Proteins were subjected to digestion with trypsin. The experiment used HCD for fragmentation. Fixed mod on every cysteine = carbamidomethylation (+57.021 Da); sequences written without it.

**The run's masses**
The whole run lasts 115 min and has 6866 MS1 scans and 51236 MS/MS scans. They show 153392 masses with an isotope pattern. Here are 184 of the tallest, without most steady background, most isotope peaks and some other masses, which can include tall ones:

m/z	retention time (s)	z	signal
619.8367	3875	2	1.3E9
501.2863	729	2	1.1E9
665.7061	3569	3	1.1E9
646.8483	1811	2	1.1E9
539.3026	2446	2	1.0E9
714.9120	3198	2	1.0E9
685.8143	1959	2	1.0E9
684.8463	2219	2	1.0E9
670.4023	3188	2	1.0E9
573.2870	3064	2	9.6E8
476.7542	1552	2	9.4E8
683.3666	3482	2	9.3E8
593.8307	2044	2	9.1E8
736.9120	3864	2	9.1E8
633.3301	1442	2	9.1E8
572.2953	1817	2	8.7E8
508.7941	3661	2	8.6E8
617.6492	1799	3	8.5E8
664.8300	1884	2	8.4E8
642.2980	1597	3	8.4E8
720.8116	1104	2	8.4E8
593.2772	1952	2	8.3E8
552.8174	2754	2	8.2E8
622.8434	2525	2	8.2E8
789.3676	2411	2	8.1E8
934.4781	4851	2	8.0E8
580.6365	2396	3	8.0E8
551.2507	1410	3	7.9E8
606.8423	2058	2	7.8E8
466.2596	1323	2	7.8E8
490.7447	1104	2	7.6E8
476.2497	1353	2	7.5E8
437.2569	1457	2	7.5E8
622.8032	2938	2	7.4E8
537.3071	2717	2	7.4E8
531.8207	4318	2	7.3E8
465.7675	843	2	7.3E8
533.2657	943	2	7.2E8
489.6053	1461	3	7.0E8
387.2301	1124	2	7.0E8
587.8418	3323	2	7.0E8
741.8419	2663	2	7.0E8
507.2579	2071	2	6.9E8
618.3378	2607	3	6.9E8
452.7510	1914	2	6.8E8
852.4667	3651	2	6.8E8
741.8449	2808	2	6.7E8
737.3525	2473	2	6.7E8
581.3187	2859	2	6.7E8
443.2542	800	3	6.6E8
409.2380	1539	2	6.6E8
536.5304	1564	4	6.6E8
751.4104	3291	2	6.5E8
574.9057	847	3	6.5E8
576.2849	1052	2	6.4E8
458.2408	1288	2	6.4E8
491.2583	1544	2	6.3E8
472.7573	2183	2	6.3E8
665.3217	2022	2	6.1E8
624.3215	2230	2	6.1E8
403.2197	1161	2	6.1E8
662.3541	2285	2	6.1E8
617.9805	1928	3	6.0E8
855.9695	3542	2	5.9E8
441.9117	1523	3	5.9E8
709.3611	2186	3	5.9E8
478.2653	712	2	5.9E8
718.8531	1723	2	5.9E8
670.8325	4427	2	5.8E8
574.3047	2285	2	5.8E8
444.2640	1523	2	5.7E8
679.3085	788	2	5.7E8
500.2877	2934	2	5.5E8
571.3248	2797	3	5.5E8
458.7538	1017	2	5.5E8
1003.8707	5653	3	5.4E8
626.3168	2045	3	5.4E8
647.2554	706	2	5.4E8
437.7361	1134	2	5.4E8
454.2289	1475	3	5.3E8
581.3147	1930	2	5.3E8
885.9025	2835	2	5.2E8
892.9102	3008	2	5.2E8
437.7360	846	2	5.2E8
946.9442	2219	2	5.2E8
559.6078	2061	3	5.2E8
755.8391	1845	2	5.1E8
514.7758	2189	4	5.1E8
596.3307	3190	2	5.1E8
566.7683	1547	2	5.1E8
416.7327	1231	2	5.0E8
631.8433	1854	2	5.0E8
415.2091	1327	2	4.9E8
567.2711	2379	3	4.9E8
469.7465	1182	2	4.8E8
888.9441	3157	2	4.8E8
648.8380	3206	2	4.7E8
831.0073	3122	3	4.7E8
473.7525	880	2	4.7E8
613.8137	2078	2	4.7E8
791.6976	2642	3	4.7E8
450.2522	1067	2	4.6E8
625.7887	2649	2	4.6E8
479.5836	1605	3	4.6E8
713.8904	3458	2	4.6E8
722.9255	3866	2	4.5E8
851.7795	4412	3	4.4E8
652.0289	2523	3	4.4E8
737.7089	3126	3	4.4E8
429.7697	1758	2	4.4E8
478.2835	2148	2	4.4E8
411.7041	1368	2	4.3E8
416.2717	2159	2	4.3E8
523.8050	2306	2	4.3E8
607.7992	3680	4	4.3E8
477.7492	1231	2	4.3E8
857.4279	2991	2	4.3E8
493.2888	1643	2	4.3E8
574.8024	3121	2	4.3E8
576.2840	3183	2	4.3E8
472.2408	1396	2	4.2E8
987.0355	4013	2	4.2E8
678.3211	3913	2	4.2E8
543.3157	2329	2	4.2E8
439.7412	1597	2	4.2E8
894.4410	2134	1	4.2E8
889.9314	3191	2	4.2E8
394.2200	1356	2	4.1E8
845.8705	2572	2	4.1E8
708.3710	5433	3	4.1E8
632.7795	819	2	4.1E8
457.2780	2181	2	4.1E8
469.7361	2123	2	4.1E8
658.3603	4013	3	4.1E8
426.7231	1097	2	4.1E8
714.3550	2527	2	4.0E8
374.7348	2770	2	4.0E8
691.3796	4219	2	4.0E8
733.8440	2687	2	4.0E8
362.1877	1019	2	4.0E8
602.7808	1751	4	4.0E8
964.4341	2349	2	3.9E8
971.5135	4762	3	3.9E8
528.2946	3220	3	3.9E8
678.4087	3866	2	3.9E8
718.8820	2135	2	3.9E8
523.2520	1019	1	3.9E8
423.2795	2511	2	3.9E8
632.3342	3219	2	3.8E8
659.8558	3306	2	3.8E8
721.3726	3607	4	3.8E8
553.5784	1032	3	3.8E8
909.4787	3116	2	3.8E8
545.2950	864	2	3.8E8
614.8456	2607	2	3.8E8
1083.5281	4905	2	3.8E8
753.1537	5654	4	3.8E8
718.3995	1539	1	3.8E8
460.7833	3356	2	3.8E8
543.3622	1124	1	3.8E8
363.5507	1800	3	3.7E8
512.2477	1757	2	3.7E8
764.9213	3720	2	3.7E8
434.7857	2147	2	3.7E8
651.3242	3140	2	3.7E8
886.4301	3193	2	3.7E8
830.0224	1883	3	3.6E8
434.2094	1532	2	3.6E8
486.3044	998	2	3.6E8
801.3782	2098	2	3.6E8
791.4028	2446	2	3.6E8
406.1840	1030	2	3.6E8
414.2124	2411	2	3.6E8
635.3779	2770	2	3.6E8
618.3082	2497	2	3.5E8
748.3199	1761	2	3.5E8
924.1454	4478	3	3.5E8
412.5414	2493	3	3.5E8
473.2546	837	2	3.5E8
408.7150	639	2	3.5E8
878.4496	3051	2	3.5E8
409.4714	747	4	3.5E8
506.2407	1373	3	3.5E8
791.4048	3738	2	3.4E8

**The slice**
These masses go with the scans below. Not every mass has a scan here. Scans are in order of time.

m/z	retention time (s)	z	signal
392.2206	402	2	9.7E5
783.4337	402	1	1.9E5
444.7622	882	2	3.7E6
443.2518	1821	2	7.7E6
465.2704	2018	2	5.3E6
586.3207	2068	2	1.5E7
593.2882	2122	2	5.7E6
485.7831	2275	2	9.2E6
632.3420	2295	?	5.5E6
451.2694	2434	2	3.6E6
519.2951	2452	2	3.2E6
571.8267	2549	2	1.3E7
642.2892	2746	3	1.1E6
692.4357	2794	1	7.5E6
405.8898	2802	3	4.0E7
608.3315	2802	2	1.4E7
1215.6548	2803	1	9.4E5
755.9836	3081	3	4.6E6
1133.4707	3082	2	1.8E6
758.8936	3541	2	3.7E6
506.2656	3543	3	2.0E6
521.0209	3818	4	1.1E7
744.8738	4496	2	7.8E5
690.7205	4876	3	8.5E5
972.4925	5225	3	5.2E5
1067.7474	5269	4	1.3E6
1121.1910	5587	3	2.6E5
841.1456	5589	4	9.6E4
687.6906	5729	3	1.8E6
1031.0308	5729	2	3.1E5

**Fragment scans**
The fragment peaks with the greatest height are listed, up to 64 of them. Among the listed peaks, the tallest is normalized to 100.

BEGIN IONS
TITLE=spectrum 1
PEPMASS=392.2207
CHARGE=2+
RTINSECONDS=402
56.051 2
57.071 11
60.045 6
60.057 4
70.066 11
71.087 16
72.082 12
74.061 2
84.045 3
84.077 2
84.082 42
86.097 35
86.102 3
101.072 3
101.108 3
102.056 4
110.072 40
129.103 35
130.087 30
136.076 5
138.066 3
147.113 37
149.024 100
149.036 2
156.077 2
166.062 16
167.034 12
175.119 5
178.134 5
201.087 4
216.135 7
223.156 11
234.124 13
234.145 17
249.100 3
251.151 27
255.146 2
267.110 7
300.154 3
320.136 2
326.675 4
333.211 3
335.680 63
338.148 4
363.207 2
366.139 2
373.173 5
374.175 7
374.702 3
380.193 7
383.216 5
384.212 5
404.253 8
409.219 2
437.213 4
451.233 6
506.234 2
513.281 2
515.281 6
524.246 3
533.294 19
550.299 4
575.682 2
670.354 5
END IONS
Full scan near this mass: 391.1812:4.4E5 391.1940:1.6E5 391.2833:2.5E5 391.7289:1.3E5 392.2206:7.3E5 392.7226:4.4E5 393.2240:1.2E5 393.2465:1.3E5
Peptide: LHEAVSK
Confidence: strong, 90%
Peak identities: y1+ = 147.11 | y2+ = 234.15 | y3+ = 333.21 | y4+ = 404.25 | y5+ = 533.29 | y6+ = 670.35 | y6++ = 335.68 | b2+ = 251.15 | b3+ = 380.19 | b4+ = 451.23 | b5+ = 550.30 | y1-H2O+ = 129.10 | y1-NH3+ = 130.09 | y2-H2O+ = 216.14 | y5-H2O+ = 515.28 | y6-H2O++ = 326.68 | a2+ = 223.16 | precursor-H2O++ = 383.22 | internal EA = 201.09 | internal HE-H2O = 249.10 | internal HE = 267.11 | internal EAV = 300.15 | internal HEA-H2O = 320.14 | internal HEA = 338.15 | internal HEAV = 437.21 | Imm-S = 60.05 | Imm-V = 72.08 | Imm-E-H2O = 84.05 | Imm-K-NH3 = 84.08 | Imm-L/I = 86.10 | Imm-K = 101.11 | Imm-E = 102.06 | Imm-H = 110.07

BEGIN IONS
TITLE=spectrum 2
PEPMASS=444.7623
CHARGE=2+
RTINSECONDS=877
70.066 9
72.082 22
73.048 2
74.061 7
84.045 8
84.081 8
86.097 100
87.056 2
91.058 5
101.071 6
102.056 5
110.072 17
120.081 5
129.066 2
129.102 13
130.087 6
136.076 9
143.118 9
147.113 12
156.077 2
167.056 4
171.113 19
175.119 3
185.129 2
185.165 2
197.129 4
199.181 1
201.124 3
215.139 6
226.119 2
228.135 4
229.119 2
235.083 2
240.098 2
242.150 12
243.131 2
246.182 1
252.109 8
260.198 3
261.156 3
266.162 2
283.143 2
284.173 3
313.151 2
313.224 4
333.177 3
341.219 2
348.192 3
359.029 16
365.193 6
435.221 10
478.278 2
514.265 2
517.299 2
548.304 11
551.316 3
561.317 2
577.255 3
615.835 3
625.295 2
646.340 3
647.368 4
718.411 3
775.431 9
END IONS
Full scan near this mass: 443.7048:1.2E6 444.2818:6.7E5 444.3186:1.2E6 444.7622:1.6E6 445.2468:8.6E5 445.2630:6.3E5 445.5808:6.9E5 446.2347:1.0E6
Peptide: LGAVISSNK
Confidence: very strong, 99%
Peak identities: y1+ = 147.11 | y2+ = 261.16 | y3+ = 348.19 | y4+ = 435.22 | y5+ = 548.30 | y6+ = 647.37 | y7+ = 718.41 | y8+ = 775.43 | b2+ = 171.11 | b3+ = 242.15 | b4+ = 341.22 | y1-H2O+ = 129.10 | y1-NH3+ = 130.09 | a2+ = 143.12 | a4+ = 313.22 | internal GA-CO = 101.07 | internal GA = 129.07 | internal IS = 201.12 | internal GAV = 228.14 | Imm-V = 72.08 | Imm-K-NH3 = 84.08 | Imm-L/I = 86.10 | Imm-N = 87.06

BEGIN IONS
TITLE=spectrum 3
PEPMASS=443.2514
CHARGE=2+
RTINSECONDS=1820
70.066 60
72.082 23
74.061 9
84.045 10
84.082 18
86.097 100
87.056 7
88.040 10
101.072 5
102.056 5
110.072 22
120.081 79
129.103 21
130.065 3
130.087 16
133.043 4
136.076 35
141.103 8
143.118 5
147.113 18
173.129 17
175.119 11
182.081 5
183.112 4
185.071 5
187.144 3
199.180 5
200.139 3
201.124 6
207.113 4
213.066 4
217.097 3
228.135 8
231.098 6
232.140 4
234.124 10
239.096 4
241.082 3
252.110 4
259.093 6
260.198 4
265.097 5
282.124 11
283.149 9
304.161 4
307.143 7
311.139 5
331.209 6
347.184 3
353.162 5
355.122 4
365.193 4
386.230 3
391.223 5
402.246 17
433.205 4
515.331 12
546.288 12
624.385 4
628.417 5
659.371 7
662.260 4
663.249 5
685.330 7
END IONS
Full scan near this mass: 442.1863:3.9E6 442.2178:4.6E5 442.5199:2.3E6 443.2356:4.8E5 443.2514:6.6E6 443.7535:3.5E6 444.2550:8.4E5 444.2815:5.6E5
Peptide: NFHNLLK
Confidence: weak, 50%
Peak identities: y1+ = 147.11 | y2+ = 260.20 | y5+ = 624.39 | y6++ = 386.23 | y1-H2O+ = 129.10 | y1-NH3+ = 130.09 | a1+ = 87.06 | a2+ = 234.12 | internal HNL = 365.19 | Imm-K-NH3 = 84.08 | Imm-L/I = 86.10 | Imm-H = 110.07 | Imm-F = 120.08

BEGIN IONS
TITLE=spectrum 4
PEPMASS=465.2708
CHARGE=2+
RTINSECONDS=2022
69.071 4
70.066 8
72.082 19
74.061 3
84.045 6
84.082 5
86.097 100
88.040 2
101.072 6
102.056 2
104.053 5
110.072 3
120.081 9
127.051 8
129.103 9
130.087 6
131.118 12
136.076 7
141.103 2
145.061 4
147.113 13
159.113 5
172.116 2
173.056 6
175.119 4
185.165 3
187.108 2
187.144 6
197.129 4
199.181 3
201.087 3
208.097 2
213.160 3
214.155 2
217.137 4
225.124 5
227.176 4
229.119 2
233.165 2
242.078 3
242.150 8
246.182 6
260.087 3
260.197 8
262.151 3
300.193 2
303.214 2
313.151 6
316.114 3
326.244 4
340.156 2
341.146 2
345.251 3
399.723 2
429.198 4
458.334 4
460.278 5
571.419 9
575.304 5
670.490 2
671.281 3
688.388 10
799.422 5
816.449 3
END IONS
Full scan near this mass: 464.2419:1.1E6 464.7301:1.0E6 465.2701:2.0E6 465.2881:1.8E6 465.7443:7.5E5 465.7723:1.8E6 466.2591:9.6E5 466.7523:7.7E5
Peptide: IQLDAELK
Confidence: very strong, 99%
Peak identities: y1+ = 147.11 | y2+ = 260.20 | y4+ = 460.28 | y5+ = 575.30 | y6+ = 688.39 | y7+ = 816.45 | b2+ = 242.15 | y1-H2O+ = 129.10 | y1-NH3+ = 130.09 | y7-NH3+ = 799.42 | y7-H2O++ = 399.72 | b2-NH3+ = 225.12 | a2+ = 214.16 | internal AE = 201.09 | internal LD = 229.12 | internal DAE = 316.11 | internal LDAE = 429.20 | Imm-E-H2O = 84.05 | Imm-K-NH3 = 84.08 | Imm-L/I = 86.10 | Imm-D = 88.04 | Imm-Q = 101.07 | Imm-E = 102.06

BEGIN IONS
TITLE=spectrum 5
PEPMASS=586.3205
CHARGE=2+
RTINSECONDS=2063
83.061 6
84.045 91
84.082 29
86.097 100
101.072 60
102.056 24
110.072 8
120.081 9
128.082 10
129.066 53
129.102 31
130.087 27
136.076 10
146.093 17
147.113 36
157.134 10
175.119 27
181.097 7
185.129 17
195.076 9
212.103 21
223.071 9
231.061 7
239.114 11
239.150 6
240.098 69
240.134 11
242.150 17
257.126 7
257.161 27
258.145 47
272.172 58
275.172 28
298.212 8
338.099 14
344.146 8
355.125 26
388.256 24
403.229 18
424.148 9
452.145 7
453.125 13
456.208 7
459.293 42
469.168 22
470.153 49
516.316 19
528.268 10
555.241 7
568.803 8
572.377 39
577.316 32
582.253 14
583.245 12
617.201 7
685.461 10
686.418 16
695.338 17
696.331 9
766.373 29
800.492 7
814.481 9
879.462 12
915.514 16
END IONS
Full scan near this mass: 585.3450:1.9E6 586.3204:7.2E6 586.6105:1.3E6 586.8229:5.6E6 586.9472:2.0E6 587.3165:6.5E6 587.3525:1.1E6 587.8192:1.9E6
Peptide: QQDDILALQK
Confidence: very strong, 99%
Peak identities: y1+ = 147.11 | y2+ = 275.17 | y3+ = 388.26 | y4+ = 459.29 | y5+ = 572.38 | y6+ = 685.46 | y7+ = 800.49 | y8+ = 915.51 | b2+ = 257.13 | y1-H2O+ = 129.10 | y1-NH3+ = 130.09 | y2-H2O+ = 257.16 | y2-NH3+ = 258.15 | b2-H2O+ = 239.11 | b2-NH3+ = 240.10 | b3-NH3+ = 355.13 | b4-H2O+ = 469.17 | b4-NH3+ = 470.15 | b5-H2O+ = 582.25 | b6-H2O+ = 695.34 | b7-H2O+ = 766.37 | b8-H2O+ = 879.46 | a1+ = 101.07 | precursor-H2O++ = 577.32 | internal LA-CO = 157.13 | internal LA = 185.13 | internal DD = 231.06 | internal LQ = 242.15 | internal ILA = 298.21 | internal DDI = 344.15 | Imm-Q-NH3 = 84.05 | Imm-K-NH3 = 84.08 | Imm-L/I = 86.10
Likely interfering peptide: EQDDEPTEQVAIVER/3 at m/z 586.61, with y1+ = 175.12 | y3+ = 403.23 | y4+ = 516.32 | y6+ = 686.42 | y7+ = 814.48

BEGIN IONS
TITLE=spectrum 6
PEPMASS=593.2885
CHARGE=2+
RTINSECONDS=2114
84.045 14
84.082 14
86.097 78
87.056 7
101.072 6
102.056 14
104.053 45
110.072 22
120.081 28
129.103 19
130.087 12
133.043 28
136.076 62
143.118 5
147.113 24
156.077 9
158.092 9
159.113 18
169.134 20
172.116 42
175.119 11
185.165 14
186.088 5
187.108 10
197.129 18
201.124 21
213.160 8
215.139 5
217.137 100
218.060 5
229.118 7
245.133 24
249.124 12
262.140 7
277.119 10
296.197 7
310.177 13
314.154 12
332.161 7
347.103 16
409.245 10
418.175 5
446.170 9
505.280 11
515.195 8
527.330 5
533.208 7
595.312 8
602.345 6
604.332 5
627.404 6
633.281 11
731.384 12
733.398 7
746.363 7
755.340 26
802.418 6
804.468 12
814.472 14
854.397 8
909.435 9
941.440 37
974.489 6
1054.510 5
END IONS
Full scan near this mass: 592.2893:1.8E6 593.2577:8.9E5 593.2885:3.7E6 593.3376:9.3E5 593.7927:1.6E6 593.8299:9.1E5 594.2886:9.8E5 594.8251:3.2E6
Peptide: MLSVCGEVYK
Confidence: very strong, 99%
Peak identities: y1+ = 147.11 | y2+ = 310.18 | y3+ = 409.25 | y5+ = 595.31 | y6+ = 755.34 | y7+ = 854.40 | y8+ = 941.44 | y9+ = 1054.51 | b2+ = 245.13 | b3+ = 332.16 | y1-H2O+ = 129.10 | y1-NH3+ = 130.09 | b3-H2O+ = 314.15 | a2+ = 217.14 | internal SV-CO = 159.11 | internal SV = 187.11 | internal LS = 201.12 | internal CG = 218.06 | internal EV = 229.12 | internal CGE = 347.10 | internal VCGE = 446.17 | Imm-E-H2O = 84.05 | Imm-K-NH3 = 84.08 | Imm-L/I = 86.10 | Imm-E = 102.06 | Imm-M = 104.05 | Imm-C(cam) = 133.04 | Imm-Y = 136.08

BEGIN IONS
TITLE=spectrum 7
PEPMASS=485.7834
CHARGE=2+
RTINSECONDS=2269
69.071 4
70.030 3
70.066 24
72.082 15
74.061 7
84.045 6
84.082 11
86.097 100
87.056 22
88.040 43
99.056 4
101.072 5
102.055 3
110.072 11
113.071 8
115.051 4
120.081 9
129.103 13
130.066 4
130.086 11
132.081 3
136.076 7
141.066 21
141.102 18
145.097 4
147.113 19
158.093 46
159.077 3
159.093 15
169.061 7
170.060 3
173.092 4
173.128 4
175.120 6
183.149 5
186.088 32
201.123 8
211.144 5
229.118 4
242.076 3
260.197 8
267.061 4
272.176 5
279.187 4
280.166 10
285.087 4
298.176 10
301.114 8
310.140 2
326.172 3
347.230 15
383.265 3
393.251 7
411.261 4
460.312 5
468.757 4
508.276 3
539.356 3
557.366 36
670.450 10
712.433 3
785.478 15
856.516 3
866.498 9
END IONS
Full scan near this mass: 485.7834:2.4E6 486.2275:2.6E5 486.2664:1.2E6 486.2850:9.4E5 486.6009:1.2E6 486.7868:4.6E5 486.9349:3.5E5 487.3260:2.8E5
Peptide: NADLPLSIK
Confidence: very strong, 99%
Peak identities: y1+ = 147.11 | y2+ = 260.20 | y3+ = 347.23 | y4+ = 460.31 | y5+ = 557.37 | y5++ = 279.19 | y6+ = 670.45 | y7+ = 785.48 | y8+ = 856.52 | b2+ = 186.09 | b3+ = 301.11 | y1-H2O+ = 129.10 | y1-NH3+ = 130.09 | y5-H2O+ = 539.36 | b2-NH3+ = 169.06 | a1+ = 87.06 | a2+ = 158.09 | internal LS-CO = 173.13 | internal LP-CO = 183.15 | internal LS = 201.12 | internal LP = 211.14 | internal DL = 229.12 | internal PLS-H2O = 280.17 | internal PLS = 298.18 | internal DLP = 326.17 | internal LPLS = 411.26 | Imm-P = 70.07 | Imm-K-NH3 = 84.08 | Imm-L/I = 86.10 | Imm-D = 88.04

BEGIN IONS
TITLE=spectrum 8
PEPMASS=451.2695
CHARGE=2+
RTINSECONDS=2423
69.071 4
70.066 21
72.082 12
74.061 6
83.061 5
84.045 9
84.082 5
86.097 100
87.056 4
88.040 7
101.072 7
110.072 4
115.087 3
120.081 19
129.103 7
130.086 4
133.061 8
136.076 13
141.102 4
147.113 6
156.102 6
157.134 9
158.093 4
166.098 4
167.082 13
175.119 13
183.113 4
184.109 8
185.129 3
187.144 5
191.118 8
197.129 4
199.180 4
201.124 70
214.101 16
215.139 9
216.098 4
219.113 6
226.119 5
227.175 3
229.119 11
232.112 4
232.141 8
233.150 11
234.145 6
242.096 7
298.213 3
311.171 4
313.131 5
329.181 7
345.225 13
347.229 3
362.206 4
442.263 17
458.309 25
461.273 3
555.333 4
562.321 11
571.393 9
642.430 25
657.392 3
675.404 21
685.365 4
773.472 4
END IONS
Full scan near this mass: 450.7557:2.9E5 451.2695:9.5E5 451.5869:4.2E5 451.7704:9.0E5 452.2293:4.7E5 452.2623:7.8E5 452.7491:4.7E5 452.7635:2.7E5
Peptide: QMAILLGR
Confidence: very strong, 99%
Peak identities: y1+ = 175.12 | y2+ = 232.14 | y3+ = 345.23 | y4+ = 458.31 | y5+ = 571.39 | y6+ = 642.43 | y7+ = 773.47 | y1-NH3+ = 158.09 | b2-H2O+ = 242.10 | b3-H2O+ = 313.13 | a1+ = 101.07 | a2+ = 232.11 | precursor-H2O++ = 442.26 | internal AIL = 298.21 | Imm-Q-NH3 = 84.05 | Imm-L/I = 86.10

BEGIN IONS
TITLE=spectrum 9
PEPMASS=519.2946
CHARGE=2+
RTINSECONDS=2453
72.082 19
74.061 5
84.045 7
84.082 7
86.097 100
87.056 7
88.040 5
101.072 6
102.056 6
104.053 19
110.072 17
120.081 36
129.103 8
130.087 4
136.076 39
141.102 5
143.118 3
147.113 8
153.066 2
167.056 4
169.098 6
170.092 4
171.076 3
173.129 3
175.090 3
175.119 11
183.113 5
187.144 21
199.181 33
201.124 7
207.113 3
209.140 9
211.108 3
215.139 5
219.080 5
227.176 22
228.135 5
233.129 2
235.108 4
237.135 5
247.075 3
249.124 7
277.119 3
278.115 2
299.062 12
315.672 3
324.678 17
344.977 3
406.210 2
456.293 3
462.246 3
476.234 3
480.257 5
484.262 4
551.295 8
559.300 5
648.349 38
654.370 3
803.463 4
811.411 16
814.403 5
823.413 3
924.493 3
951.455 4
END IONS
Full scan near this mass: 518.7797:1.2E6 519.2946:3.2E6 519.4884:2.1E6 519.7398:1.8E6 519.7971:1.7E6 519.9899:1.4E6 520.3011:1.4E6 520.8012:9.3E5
Peptide: ILYPATFGR
Confidence: very strong, 99%
Peak identities: y1+ = 175.12 | y4+ = 480.26 | y5+ = 551.30 | y6+ = 648.35 | y6++ = 324.68 | y7+ = 811.41 | y7++ = 406.21 | y8+ = 924.49 | b2+ = 227.18 | y4-H2O+ = 462.25 | y6-H2O++ = 315.67 | a2+ = 199.18 | internal PA-CO = 141.10 | internal PA = 169.10 | internal TF = 249.12 | Imm-T = 74.06 | Imm-L/I = 86.10 | Imm-F = 120.08 | Imm-Y = 136.08

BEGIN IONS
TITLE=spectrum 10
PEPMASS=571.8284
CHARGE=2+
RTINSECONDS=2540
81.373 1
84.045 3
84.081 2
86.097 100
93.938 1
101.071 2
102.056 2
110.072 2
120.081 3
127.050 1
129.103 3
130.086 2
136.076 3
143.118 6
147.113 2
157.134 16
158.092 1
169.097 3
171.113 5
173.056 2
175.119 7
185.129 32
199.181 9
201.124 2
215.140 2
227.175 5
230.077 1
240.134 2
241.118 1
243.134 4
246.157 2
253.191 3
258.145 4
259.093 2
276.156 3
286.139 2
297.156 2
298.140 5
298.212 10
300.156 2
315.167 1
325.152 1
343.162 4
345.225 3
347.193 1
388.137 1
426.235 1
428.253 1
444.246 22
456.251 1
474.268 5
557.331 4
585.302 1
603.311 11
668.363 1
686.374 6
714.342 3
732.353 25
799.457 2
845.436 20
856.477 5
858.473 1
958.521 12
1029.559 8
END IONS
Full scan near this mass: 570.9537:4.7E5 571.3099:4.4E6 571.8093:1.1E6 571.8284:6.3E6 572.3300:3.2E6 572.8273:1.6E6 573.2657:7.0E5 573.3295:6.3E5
Peptide: IALLEEEVAR
Confidence: very strong, 99%
Peak identities: y1+ = 175.12 | y2+ = 246.16 | y3+ = 345.23 | y4+ = 474.27 | y5+ = 603.31 | y6+ = 732.35 | y7+ = 845.44 | y8+ = 958.52 | y9+ = 1029.56 | b2+ = 185.13 | b3+ = 298.21 | y1-NH3+ = 158.09 | y5-H2O+ = 585.30 | y6-H2O+ = 714.34 | a2+ = 157.13 | internal VA-CO = 143.12 | internal VA = 171.11 | internal LL-CO = 199.18 | internal LE-CO = 215.14 | internal LL = 227.18 | internal LE = 243.13 | internal EE = 259.09 | internal EVA = 300.16 | internal EEE = 388.14 | Imm-E-H2O = 84.05 | Imm-L/I = 86.10 | Imm-E = 102.06

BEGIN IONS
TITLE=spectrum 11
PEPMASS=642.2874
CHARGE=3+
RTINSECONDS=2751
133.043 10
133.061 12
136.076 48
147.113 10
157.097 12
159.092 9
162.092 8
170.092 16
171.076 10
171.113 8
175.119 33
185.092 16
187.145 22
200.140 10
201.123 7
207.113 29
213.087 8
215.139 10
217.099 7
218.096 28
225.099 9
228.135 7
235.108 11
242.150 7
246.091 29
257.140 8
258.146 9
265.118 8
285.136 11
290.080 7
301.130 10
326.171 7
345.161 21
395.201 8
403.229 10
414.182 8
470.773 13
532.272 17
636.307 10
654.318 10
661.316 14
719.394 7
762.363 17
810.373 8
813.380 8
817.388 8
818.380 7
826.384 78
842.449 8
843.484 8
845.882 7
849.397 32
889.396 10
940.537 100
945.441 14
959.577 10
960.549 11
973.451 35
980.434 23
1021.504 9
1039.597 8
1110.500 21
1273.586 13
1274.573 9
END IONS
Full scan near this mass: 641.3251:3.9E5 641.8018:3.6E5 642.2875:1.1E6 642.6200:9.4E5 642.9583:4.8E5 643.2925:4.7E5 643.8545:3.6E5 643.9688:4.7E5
Peptide: FSTGCVYHFPNYNYR
Confidence: very strong, 99%
Peak identities: y1+ = 175.12 | y6+ = 826.38 | y7+ = 973.45 | y8+ = 1110.50 | y9+ = 1273.59 | y13++ = 845.88 | y14++ = 889.40 | b2+ = 235.11 | b2-H2O+ = 217.10 | a2+ = 207.11 | Imm-C(cam) = 133.04 | Imm-Y = 136.08

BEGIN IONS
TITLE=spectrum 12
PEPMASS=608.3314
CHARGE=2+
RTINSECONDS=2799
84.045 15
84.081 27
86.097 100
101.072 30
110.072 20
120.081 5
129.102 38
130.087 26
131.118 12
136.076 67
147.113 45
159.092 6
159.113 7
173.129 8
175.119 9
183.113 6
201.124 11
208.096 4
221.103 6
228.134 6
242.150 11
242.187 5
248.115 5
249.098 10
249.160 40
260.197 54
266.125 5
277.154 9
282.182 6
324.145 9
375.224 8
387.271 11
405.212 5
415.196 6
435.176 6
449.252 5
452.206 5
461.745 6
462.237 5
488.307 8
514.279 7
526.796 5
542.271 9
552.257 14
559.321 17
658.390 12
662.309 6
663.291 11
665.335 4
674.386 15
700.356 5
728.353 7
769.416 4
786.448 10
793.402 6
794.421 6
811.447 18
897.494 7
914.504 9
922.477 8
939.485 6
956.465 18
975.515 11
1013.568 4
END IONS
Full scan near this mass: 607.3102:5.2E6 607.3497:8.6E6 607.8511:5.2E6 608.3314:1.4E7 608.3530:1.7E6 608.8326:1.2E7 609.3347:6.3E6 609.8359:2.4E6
Peptide: YLQHWLDLK
Confidence: very strong, 99%
Peak identities: y1+ = 147.11 | y2+ = 260.20 | y3+ = 375.22 | y4+ = 488.31 | y5+ = 674.39 | y6+ = 811.45 | y8++ = 526.80 | b2+ = 277.15 | b3+ = 405.21 | b4+ = 542.27 | b5+ = 728.35 | b7+ = 956.47 | y1-H2O+ = 129.10 | y1-NH3+ = 130.09 | y2-H2O+ = 242.19 | y6-NH3+ = 794.42 | y7-NH3+ = 922.48 | y7-NH3++ = 461.75 | a2+ = 249.16 | a4+ = 514.28 | a5+ = 700.36 | internal LQ = 242.15 | internal QH = 266.13 | internal HW = 324.15 | internal WLD = 415.20 | internal QHW = 452.21 | internal HWLD = 552.26 | Imm-Q-NH3 = 84.05 | Imm-K-NH3 = 84.08 | Imm-L/I = 86.10 | Imm-Q = 101.07 | Imm-H = 110.07 | Imm-Y = 136.08 | Imm-W = 159.09

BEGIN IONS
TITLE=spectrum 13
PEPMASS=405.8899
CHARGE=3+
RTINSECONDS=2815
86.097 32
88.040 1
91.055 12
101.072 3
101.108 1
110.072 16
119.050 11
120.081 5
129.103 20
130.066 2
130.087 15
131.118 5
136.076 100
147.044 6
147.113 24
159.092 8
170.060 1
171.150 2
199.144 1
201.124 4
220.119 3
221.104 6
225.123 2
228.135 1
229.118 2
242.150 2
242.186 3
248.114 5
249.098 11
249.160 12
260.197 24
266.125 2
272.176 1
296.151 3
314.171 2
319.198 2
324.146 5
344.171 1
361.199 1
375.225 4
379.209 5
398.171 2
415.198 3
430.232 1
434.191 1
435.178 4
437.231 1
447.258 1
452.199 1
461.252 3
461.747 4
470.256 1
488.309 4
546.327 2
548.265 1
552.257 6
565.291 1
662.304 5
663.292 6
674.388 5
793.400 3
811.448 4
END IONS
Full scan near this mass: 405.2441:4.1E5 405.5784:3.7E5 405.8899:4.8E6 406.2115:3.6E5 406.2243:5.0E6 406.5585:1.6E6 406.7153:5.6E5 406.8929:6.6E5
The same neutral mass as scan 12, at another charge and at about the same time. Shared peaks include scan 12's y1+, y2+, y3+, y4+, y5+ and y6+.
Peptide: YLQHWLDLK
Confidence: very strong, 99%
Peak identities: y1+ = 147.11 | y2+ = 260.20 | y3+ = 375.23 | y4+ = 488.31 | y5+ = 674.39 | y6+ = 811.45 | y7++ = 470.26 | y1-H2O+ = 129.10 | y1-NH3+ = 130.09 | y2-H2O+ = 242.19 | y7-H2O++ = 461.25 | y7-NH3++ = 461.75 | a2+ = 249.16 | internal LD-CO = 201.12 | internal LD = 229.12 | internal LQ = 242.15 | internal QH = 266.13 | internal HW-CO = 296.15 | internal HW = 324.15 | internal LQH = 379.21 | internal WLD = 415.20 | internal HWL = 437.23 | internal HWLD = 552.26 | internal LQHW = 565.29 | Imm-L/I = 86.10 | Imm-D = 88.04 | Imm-Q = 101.07 | Imm-K = 101.11 | Imm-H = 110.07 | Imm-Y = 136.08 | Imm-W = 159.09
Likely interfering peptide: VVDIAAVVQTAK/3 at m/z 405.24, with b2+ = 199.14 | b3+ = 314.17 | y3+ = 319.20 | y4+ = 447.26 | y5+ = 546.33

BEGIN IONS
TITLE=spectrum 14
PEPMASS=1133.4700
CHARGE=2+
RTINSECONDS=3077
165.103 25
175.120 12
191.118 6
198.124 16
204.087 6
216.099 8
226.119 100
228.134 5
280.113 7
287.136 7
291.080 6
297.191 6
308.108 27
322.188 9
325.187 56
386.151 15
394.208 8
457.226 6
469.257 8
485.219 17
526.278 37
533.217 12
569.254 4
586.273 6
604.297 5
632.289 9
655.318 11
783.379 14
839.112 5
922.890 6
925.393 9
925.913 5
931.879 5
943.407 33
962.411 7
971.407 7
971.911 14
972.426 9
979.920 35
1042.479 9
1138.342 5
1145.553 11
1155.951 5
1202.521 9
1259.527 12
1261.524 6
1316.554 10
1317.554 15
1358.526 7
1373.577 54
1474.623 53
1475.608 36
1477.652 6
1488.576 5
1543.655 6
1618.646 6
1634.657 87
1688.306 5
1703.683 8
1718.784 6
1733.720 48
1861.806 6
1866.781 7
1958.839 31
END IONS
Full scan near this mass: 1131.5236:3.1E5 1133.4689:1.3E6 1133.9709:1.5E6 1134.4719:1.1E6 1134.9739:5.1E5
Peptide: FCPQVCTGGGCVCQEGFFR
Confidence: very strong, 99%
Peak identities: y1+ = 175.12 | y2+ = 322.19 | y3+ = 469.26 | y4+ = 526.28 | y5+ = 655.32 | y6+ = 783.38 | y7+ = 943.41 | y8+ = 1042.48 | y9+ = 1202.52 | y10+ = 1259.53 | y11+ = 1316.55 | y12+ = 1373.58 | y13+ = 1474.62 | y14+ = 1634.66 | y15+ = 1733.72 | y17+ = 1958.84 | y17++ = 979.92 | b2+ = 308.11 | b4+ = 533.22 | b5+ = 632.29 | y7-H2O+ = 925.39 | y16-NH3++ = 922.89 | y17-NH3++ = 971.41 | a2+ = 280.11 | a5+ = 604.30 | internal PQ-CO = 198.12 | internal TGG = 216.10 | internal PQ = 226.12 | internal QV = 228.13 | internal PQV = 325.19 | internal CPQ = 386.15 | internal CPQV = 485.22 | y17-NH3++ iso1 = 971.91 | y11+ iso1 = 1317.55

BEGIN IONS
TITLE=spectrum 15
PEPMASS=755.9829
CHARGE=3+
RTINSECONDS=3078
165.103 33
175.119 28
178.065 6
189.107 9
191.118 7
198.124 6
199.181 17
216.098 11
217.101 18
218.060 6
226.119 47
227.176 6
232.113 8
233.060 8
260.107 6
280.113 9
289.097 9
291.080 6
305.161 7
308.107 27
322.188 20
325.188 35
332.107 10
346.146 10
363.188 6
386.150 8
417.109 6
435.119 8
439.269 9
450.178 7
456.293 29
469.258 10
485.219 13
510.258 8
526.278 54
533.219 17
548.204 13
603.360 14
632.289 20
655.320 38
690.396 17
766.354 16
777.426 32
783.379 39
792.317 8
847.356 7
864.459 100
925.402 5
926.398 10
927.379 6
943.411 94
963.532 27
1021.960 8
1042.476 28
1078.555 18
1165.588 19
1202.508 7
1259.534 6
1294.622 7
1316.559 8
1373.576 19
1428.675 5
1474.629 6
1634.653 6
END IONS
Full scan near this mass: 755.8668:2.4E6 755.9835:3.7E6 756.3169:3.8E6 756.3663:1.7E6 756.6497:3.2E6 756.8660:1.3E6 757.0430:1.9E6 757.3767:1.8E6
The same neutral mass as scan 14, at another charge and at about the same time. Recurring here: that scan's y7+, y8+, y9+, y10+, y11+, y12+, y13+ and y14+.
Peptide: FCPQVCTGGGCVCQEGFFR
Confidence: very strong, 99%
Peak identities: y1+ = 175.12 | y2+ = 322.19 | y3+ = 469.26 | y4+ = 526.28 | y5+ = 655.32 | y6+ = 783.38 | y7+ = 943.41 | y8+ = 1042.48 | y9+ = 1202.51 | y10+ = 1259.53 | y11+ = 1316.56 | y12+ = 1373.58 | y13+ = 1474.63 | y14+ = 1634.65 | b2+ = 308.11 | b4+ = 533.22 | b5+ = 632.29 | b6+ = 792.32 | y2-NH3+ = 305.16 | y6-NH3+ = 766.35 | y7-H2O+ = 925.40 | a2+ = 280.11 | internal PQ-CO = 198.12 | internal TGG = 216.10 | internal GC = 218.06 | internal PQ = 226.12 | internal VC-CO = 232.11 | internal VC = 260.11 | internal CQ = 289.10 | internal PQV = 325.19 | internal CPQ = 386.15 | internal CPQV = 485.22

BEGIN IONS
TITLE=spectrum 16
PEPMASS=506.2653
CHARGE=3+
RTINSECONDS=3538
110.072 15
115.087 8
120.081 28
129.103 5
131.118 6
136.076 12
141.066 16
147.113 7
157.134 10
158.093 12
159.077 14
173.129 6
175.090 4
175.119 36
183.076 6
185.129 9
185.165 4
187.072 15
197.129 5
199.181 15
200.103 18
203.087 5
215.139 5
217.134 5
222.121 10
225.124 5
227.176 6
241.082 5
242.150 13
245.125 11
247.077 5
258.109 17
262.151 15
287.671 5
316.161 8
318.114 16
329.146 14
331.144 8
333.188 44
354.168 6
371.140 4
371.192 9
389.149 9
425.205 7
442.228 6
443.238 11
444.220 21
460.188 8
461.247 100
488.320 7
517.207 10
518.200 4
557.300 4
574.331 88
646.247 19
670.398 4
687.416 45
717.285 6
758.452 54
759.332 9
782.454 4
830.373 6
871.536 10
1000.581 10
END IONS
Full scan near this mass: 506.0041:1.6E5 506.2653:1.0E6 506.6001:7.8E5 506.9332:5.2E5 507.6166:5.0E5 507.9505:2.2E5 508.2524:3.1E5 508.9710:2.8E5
Peptide: ADMAQEIALLQASR
Confidence: very strong, 99%
Peak identities: y1+ = 175.12 | y2+ = 262.15 | y3+ = 333.19 | y4+ = 461.25 | y5+ = 574.33 | y5++ = 287.67 | y6+ = 687.42 | y7+ = 758.45 | y8+ = 871.54 | y9+ = 1000.58 | b2+ = 187.07 | b3+ = 318.11 | b4+ = 389.15 | b5+ = 517.21 | b6+ = 646.25 | b7+ = 759.33 | b8+ = 830.37 | y1-NH3+ = 158.09 | y2-NH3+ = 245.13 | y3-NH3+ = 316.16 | y4-H2O+ = 443.24 | y4-NH3+ = 444.22 | y4-H2O++ = 222.12 | y5-NH3+ = 557.30 | b4-H2O+ = 371.14 | a2+ = 159.08 | internal IA-CO = 157.13 | internal MA-CO = 175.09 | internal IA = 185.13 | internal LL-CO = 199.18 | internal AQ = 200.10 | internal MA = 203.09 | internal LL = 227.18 | internal LQ = 242.15 | internal DM = 247.08 | internal QE = 258.11 | internal AQE = 329.15 | internal MAQ = 331.14 | internal QEI = 371.19 | internal AQEI = 442.23 | internal MAQE = 460.19

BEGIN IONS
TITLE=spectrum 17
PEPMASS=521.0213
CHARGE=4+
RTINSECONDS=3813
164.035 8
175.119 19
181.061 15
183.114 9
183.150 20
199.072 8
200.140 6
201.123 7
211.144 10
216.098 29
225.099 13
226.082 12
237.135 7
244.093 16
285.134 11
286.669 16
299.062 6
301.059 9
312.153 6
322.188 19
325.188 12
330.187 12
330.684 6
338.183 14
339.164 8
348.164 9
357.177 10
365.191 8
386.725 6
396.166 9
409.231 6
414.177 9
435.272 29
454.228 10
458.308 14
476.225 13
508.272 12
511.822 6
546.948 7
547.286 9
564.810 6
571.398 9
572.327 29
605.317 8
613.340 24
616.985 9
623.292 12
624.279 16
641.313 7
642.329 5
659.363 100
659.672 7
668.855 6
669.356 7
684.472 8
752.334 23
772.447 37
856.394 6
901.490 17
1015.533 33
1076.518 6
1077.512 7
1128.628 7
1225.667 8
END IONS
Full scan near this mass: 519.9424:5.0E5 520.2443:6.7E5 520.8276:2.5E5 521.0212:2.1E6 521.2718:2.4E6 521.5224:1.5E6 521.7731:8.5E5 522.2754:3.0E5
Peptide: SQQVHFEPLNEISHIFR
Confidence: very strong, 99%
Peak identities: y1+ = 175.12 | y2+ = 322.19 | y3+ = 435.27 | y4+ = 572.33 | y4++ = 286.67 | y5+ = 659.36 | y5++ = 330.19 | y6+ = 772.45 | y6++ = 386.73 | y7+ = 901.49 | y8+ = 1015.53 | y8++ = 508.27 | y9+ = 1128.63 | y9++ = 564.81 | y10+ = 1225.67 | y10++ = 613.34 | y10+++ = 409.23 | y13+++ = 546.95 | b2+ = 216.10 | b7+ = 856.39 | y5-NH3+ = 642.33 | y11-H2O++ = 668.86 | y11-NH3++ = 669.36 | b2-NH3+ = 199.07 | internal IS-H2O = 183.11 | internal PL-CO = 183.15 | internal IS = 201.12 | internal PL = 211.14 | internal SH = 225.10 | internal NE-H2O = 226.08 | internal VH = 237.14 | internal NE = 244.09 | internal HF = 285.13 | internal PLN = 325.19 | internal ISH = 338.18 | internal LNE-H2O = 339.16 | internal LNE = 357.18 | internal QVH = 365.19 | internal HFE-H2O = 396.17 | internal HFE = 414.18 | internal EPLN = 454.23 | y13+++ iso1 = 547.29

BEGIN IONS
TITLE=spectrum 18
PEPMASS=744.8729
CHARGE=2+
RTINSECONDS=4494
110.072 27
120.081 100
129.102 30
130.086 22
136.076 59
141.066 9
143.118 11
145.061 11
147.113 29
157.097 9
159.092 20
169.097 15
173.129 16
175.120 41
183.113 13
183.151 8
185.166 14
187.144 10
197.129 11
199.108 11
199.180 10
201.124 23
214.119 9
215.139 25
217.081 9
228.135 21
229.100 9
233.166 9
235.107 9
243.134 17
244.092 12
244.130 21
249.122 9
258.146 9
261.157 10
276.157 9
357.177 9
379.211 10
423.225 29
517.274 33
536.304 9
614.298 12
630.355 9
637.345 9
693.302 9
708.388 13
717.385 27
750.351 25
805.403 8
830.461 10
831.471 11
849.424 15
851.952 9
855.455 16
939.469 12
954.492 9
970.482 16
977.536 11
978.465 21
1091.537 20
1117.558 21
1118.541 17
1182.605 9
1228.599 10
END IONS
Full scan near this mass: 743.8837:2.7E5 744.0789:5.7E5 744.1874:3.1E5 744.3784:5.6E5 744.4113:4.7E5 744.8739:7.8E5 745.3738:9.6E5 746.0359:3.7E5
Peptide: SGVQFDFATIFEK
Confidence: very strong, 99%
Peak identities: y1+ = 147.11 | y2+ = 276.16 | y3+ = 423.23 | y4+ = 536.30 | y5+ = 637.35 | y6+ = 708.39 | y7+ = 855.46 | y8+ = 970.48 | y9+ = 1117.56 | b2+ = 145.06 | b3+ = 244.13 | y1-H2O+ = 129.10 | y1-NH3+ = 130.09 | y2-H2O+ = 258.15 | y10-NH3+ = 1228.60 | y10-H2O++ = 614.30 | Imm-F = 120.08

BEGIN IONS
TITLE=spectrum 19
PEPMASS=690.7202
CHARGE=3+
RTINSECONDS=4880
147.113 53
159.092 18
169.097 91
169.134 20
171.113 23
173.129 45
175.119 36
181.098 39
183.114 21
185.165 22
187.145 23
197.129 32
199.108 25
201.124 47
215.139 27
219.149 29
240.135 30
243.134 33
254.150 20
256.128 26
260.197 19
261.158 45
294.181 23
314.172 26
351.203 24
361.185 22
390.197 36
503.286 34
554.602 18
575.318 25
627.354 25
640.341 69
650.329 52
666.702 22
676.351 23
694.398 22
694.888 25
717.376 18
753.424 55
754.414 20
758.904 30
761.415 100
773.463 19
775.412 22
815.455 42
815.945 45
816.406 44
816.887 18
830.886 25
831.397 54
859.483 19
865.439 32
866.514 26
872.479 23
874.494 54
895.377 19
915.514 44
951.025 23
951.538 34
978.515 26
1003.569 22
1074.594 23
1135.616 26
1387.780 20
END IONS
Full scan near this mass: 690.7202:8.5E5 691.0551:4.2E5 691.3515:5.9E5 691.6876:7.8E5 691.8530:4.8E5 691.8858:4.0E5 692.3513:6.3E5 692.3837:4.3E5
Peptide: APASLLEALEAHLIHLEGGK picked at isotope +1
Confidence: very strong, 99%
Peak identities: y1+ = 147.11 | y3+ = 261.16 | y4+ = 390.20 | y5+ = 503.29 | y6+ = 640.34 | y9+ = 1003.57 | y10+ = 1074.59 | y13+ = 1387.78 | y13++ = 694.40 | y14++ = 758.90 | y15++ = 815.46 | y17++ = 915.51 | y18++ = 951.03 | b2+ = 169.10 | b3+ = 240.14 | b8+ = 753.42 | b9+ = 866.51 | internal PAS = 256.13 | internal LEA = 314.17

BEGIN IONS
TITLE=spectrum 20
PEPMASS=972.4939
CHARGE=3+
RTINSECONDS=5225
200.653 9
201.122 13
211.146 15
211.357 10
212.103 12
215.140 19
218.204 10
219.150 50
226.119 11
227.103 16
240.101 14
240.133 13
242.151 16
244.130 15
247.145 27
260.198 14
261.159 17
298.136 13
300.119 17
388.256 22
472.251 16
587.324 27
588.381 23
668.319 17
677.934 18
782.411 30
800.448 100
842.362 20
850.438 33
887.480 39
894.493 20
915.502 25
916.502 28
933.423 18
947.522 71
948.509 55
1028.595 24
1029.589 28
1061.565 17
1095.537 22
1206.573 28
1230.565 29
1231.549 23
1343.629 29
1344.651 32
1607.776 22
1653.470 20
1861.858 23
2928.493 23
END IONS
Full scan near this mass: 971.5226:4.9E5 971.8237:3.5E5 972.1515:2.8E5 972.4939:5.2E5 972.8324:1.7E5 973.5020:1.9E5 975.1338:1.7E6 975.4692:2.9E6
Peptide: IEQLHTGAGYCLFTDFLFPDSIQLK picked at isotope +2
Confidence: strong, 90%
Peak identities: y2+ = 260.20 | y3+ = 388.26 | y5+ = 588.38 | y7+ = 800.45 | y8+ = 947.52 | b8+ = 850.44 | b11+ = 1230.57 | b12+ = 1343.63 | y21-H2O++ = 1206.57 | a2+ = 215.14 | internal PDS = 300.12

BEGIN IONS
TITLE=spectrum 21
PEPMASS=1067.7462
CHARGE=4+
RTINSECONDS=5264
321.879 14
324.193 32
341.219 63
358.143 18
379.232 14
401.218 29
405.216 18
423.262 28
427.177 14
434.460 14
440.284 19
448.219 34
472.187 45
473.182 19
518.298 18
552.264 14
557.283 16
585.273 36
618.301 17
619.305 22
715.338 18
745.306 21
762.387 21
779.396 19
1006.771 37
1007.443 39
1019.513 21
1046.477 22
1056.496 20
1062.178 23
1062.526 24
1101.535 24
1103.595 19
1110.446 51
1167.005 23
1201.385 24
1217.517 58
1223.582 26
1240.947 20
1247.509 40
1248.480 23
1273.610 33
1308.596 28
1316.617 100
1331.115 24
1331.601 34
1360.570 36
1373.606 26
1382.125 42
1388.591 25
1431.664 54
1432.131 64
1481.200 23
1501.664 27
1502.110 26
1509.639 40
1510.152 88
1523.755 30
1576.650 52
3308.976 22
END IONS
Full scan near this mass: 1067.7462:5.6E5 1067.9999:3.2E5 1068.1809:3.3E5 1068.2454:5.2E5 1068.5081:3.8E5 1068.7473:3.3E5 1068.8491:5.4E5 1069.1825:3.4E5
Peptide: ALSFVANSFGGVVPEMNLTNDDAEVLSEIHNECMQWDK picked at isotope +1
Confidence: strong, 85%
Peak identities: y3+ = 448.22 | y8+ = 1110.45 | y9+ = 1247.51 | y10+ = 1360.57 | y11++ = 745.31 | y12+ = 1576.65 | y19++ = 1167.01 | y20++ = 1217.52 | y25++ = 1509.64 | y25+++ = 1006.77 | b5+ = 518.30 | b4-H2O+ = 401.22 | internal PEM = 358.14 | internal SFVA = 405.22 | internal PEMN = 472.19 | internal PEMNL = 585.27 | y25++ iso1 = 1510.15

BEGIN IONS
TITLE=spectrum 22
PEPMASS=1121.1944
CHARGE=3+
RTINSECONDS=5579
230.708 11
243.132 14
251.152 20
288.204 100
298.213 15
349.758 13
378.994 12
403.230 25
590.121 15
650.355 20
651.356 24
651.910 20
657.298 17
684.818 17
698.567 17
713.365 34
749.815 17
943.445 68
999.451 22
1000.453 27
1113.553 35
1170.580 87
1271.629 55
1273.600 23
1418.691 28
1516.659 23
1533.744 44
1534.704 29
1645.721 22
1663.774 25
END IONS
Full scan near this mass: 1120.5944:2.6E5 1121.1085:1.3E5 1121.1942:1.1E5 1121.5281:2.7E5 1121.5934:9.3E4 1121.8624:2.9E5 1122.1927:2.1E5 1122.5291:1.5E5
Peptide: LHGGYENLDGGTTAEALEDFTGGLTEYFDLR
Confidence: strong, 90%
Peak identities: y2+ = 288.20 | y3+ = 403.23 | y5+ = 713.37 | y7+ = 943.45 | y9+ = 1113.55 | y10+ = 1170.58 | y11+ = 1271.63 | y12+ = 1418.69 | y13+ = 1533.74 | b2+ = 251.15 | b6+ = 657.30 | b9+ = 999.45 | y14-NH3+ = 1645.72 | b14-H2O++ = 684.82 | b15-NH3++ = 749.82 | internal LE = 243.13 | b9+ iso1 = 1000.45

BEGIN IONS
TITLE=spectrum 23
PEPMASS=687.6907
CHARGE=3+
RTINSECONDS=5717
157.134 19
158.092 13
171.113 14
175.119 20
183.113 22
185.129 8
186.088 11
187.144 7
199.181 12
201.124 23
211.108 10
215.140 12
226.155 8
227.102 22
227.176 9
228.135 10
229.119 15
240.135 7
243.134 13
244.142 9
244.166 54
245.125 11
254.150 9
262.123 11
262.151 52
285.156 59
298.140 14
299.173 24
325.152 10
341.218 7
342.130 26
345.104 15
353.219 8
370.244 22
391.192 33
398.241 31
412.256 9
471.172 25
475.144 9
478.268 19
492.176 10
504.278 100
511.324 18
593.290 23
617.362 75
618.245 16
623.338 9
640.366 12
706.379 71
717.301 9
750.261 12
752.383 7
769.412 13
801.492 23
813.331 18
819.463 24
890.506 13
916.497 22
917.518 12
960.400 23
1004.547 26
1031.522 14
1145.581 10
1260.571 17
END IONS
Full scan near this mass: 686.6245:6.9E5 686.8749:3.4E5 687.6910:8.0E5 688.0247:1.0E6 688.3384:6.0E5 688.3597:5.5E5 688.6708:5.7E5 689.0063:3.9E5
Peptide: VANLIEEFNDDIAILESR
Confidence: very strong, 99%
Peak identities: y1+ = 175.12 | y2+ = 262.15 | y3+ = 391.19 | y4+ = 504.28 | y5+ = 617.36 | y10+ = 1145.58 | b2+ = 171.11 | b3+ = 285.16 | b4+ = 398.24 | b5+ = 511.32 | b6+ = 640.37 | b7+ = 769.41 | b11+ = 1260.57 | y1-NH3+ = 158.09 | y2-H2O+ = 244.14 | y2-NH3+ = 245.13 | b6-NH3+ = 623.34 | b7-NH3+ = 752.38 | a4+ = 370.24 | internal IA-CO = 157.13 | internal IA = 185.13 | internal AN = 186.09 | internal LI-CO = 199.18 | internal IE-CO = 215.14 | internal LI = 227.18 | internal NL = 228.14 | internal IE = 243.13 | internal ANL = 299.17 | internal NLI = 341.22 | internal NDD = 345.10 | internal ANLI = 412.26 | internal FNDD = 492.18
Likely interfering peptide: EVNPEDEFVNAIIDSFPK/3 at m/z 688.34, with b2+ = 229.12 | y2+ = 244.17 | y4+ = 478.27 | y5+ = 593.29 | y6+ = 706.38 | b7+ = 813.33 | y7+ = 819.46 | b8+ = 960.40 | y9+ = 1004.55

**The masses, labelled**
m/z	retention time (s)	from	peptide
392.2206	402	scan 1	LHEAVSK
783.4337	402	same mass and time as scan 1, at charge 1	LHEAVSK
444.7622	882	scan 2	LGAVISSNK
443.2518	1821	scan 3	NFHNLLK (uncertain)
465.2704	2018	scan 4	IQLDAELK
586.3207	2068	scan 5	QQDDILALQK
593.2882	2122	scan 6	MLSVCGEVYK
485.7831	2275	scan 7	NADLPLSIK
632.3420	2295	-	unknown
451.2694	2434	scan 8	QMAILLGR
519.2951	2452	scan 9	ILYPATFGR
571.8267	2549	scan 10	IALLEEEVAR
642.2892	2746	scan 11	FSTGCVYHFPNYNYR
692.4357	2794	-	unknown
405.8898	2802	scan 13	YLQHWLDLK
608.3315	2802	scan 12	YLQHWLDLK
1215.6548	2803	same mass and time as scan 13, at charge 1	YLQHWLDLK
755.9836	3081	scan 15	FCPQVCTGGGCVCQEGFFR
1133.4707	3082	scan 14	FCPQVCTGGGCVCQEGFFR
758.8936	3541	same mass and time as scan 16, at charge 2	ADMAQEIALLQASR
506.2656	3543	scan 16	ADMAQEIALLQASR
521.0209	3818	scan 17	SQQVHFEPLNEISHIFR
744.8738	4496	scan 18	SGVQFDFATIFEK
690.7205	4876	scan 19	APASLLEALEAHLIHLEGGK picked at isotope +1
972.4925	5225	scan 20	IEQLHTGAGYCLFTDFLFPDSIQLK picked at isotope +2
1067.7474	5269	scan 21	ALSFVANSFGGVVPEMNLTNDDAEVLSEIHNECMQWDK picked at isotope +1
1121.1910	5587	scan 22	LHGGYENLDGGTTAEALEDFTGGLTEYFDLR
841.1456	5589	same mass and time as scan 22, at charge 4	LHGGYENLDGGTTAEALEDFTGGLTEYFDLR
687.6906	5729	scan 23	VANLIEEFNDDIAILESR
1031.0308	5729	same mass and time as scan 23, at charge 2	VANLIEEFNDDIAILESR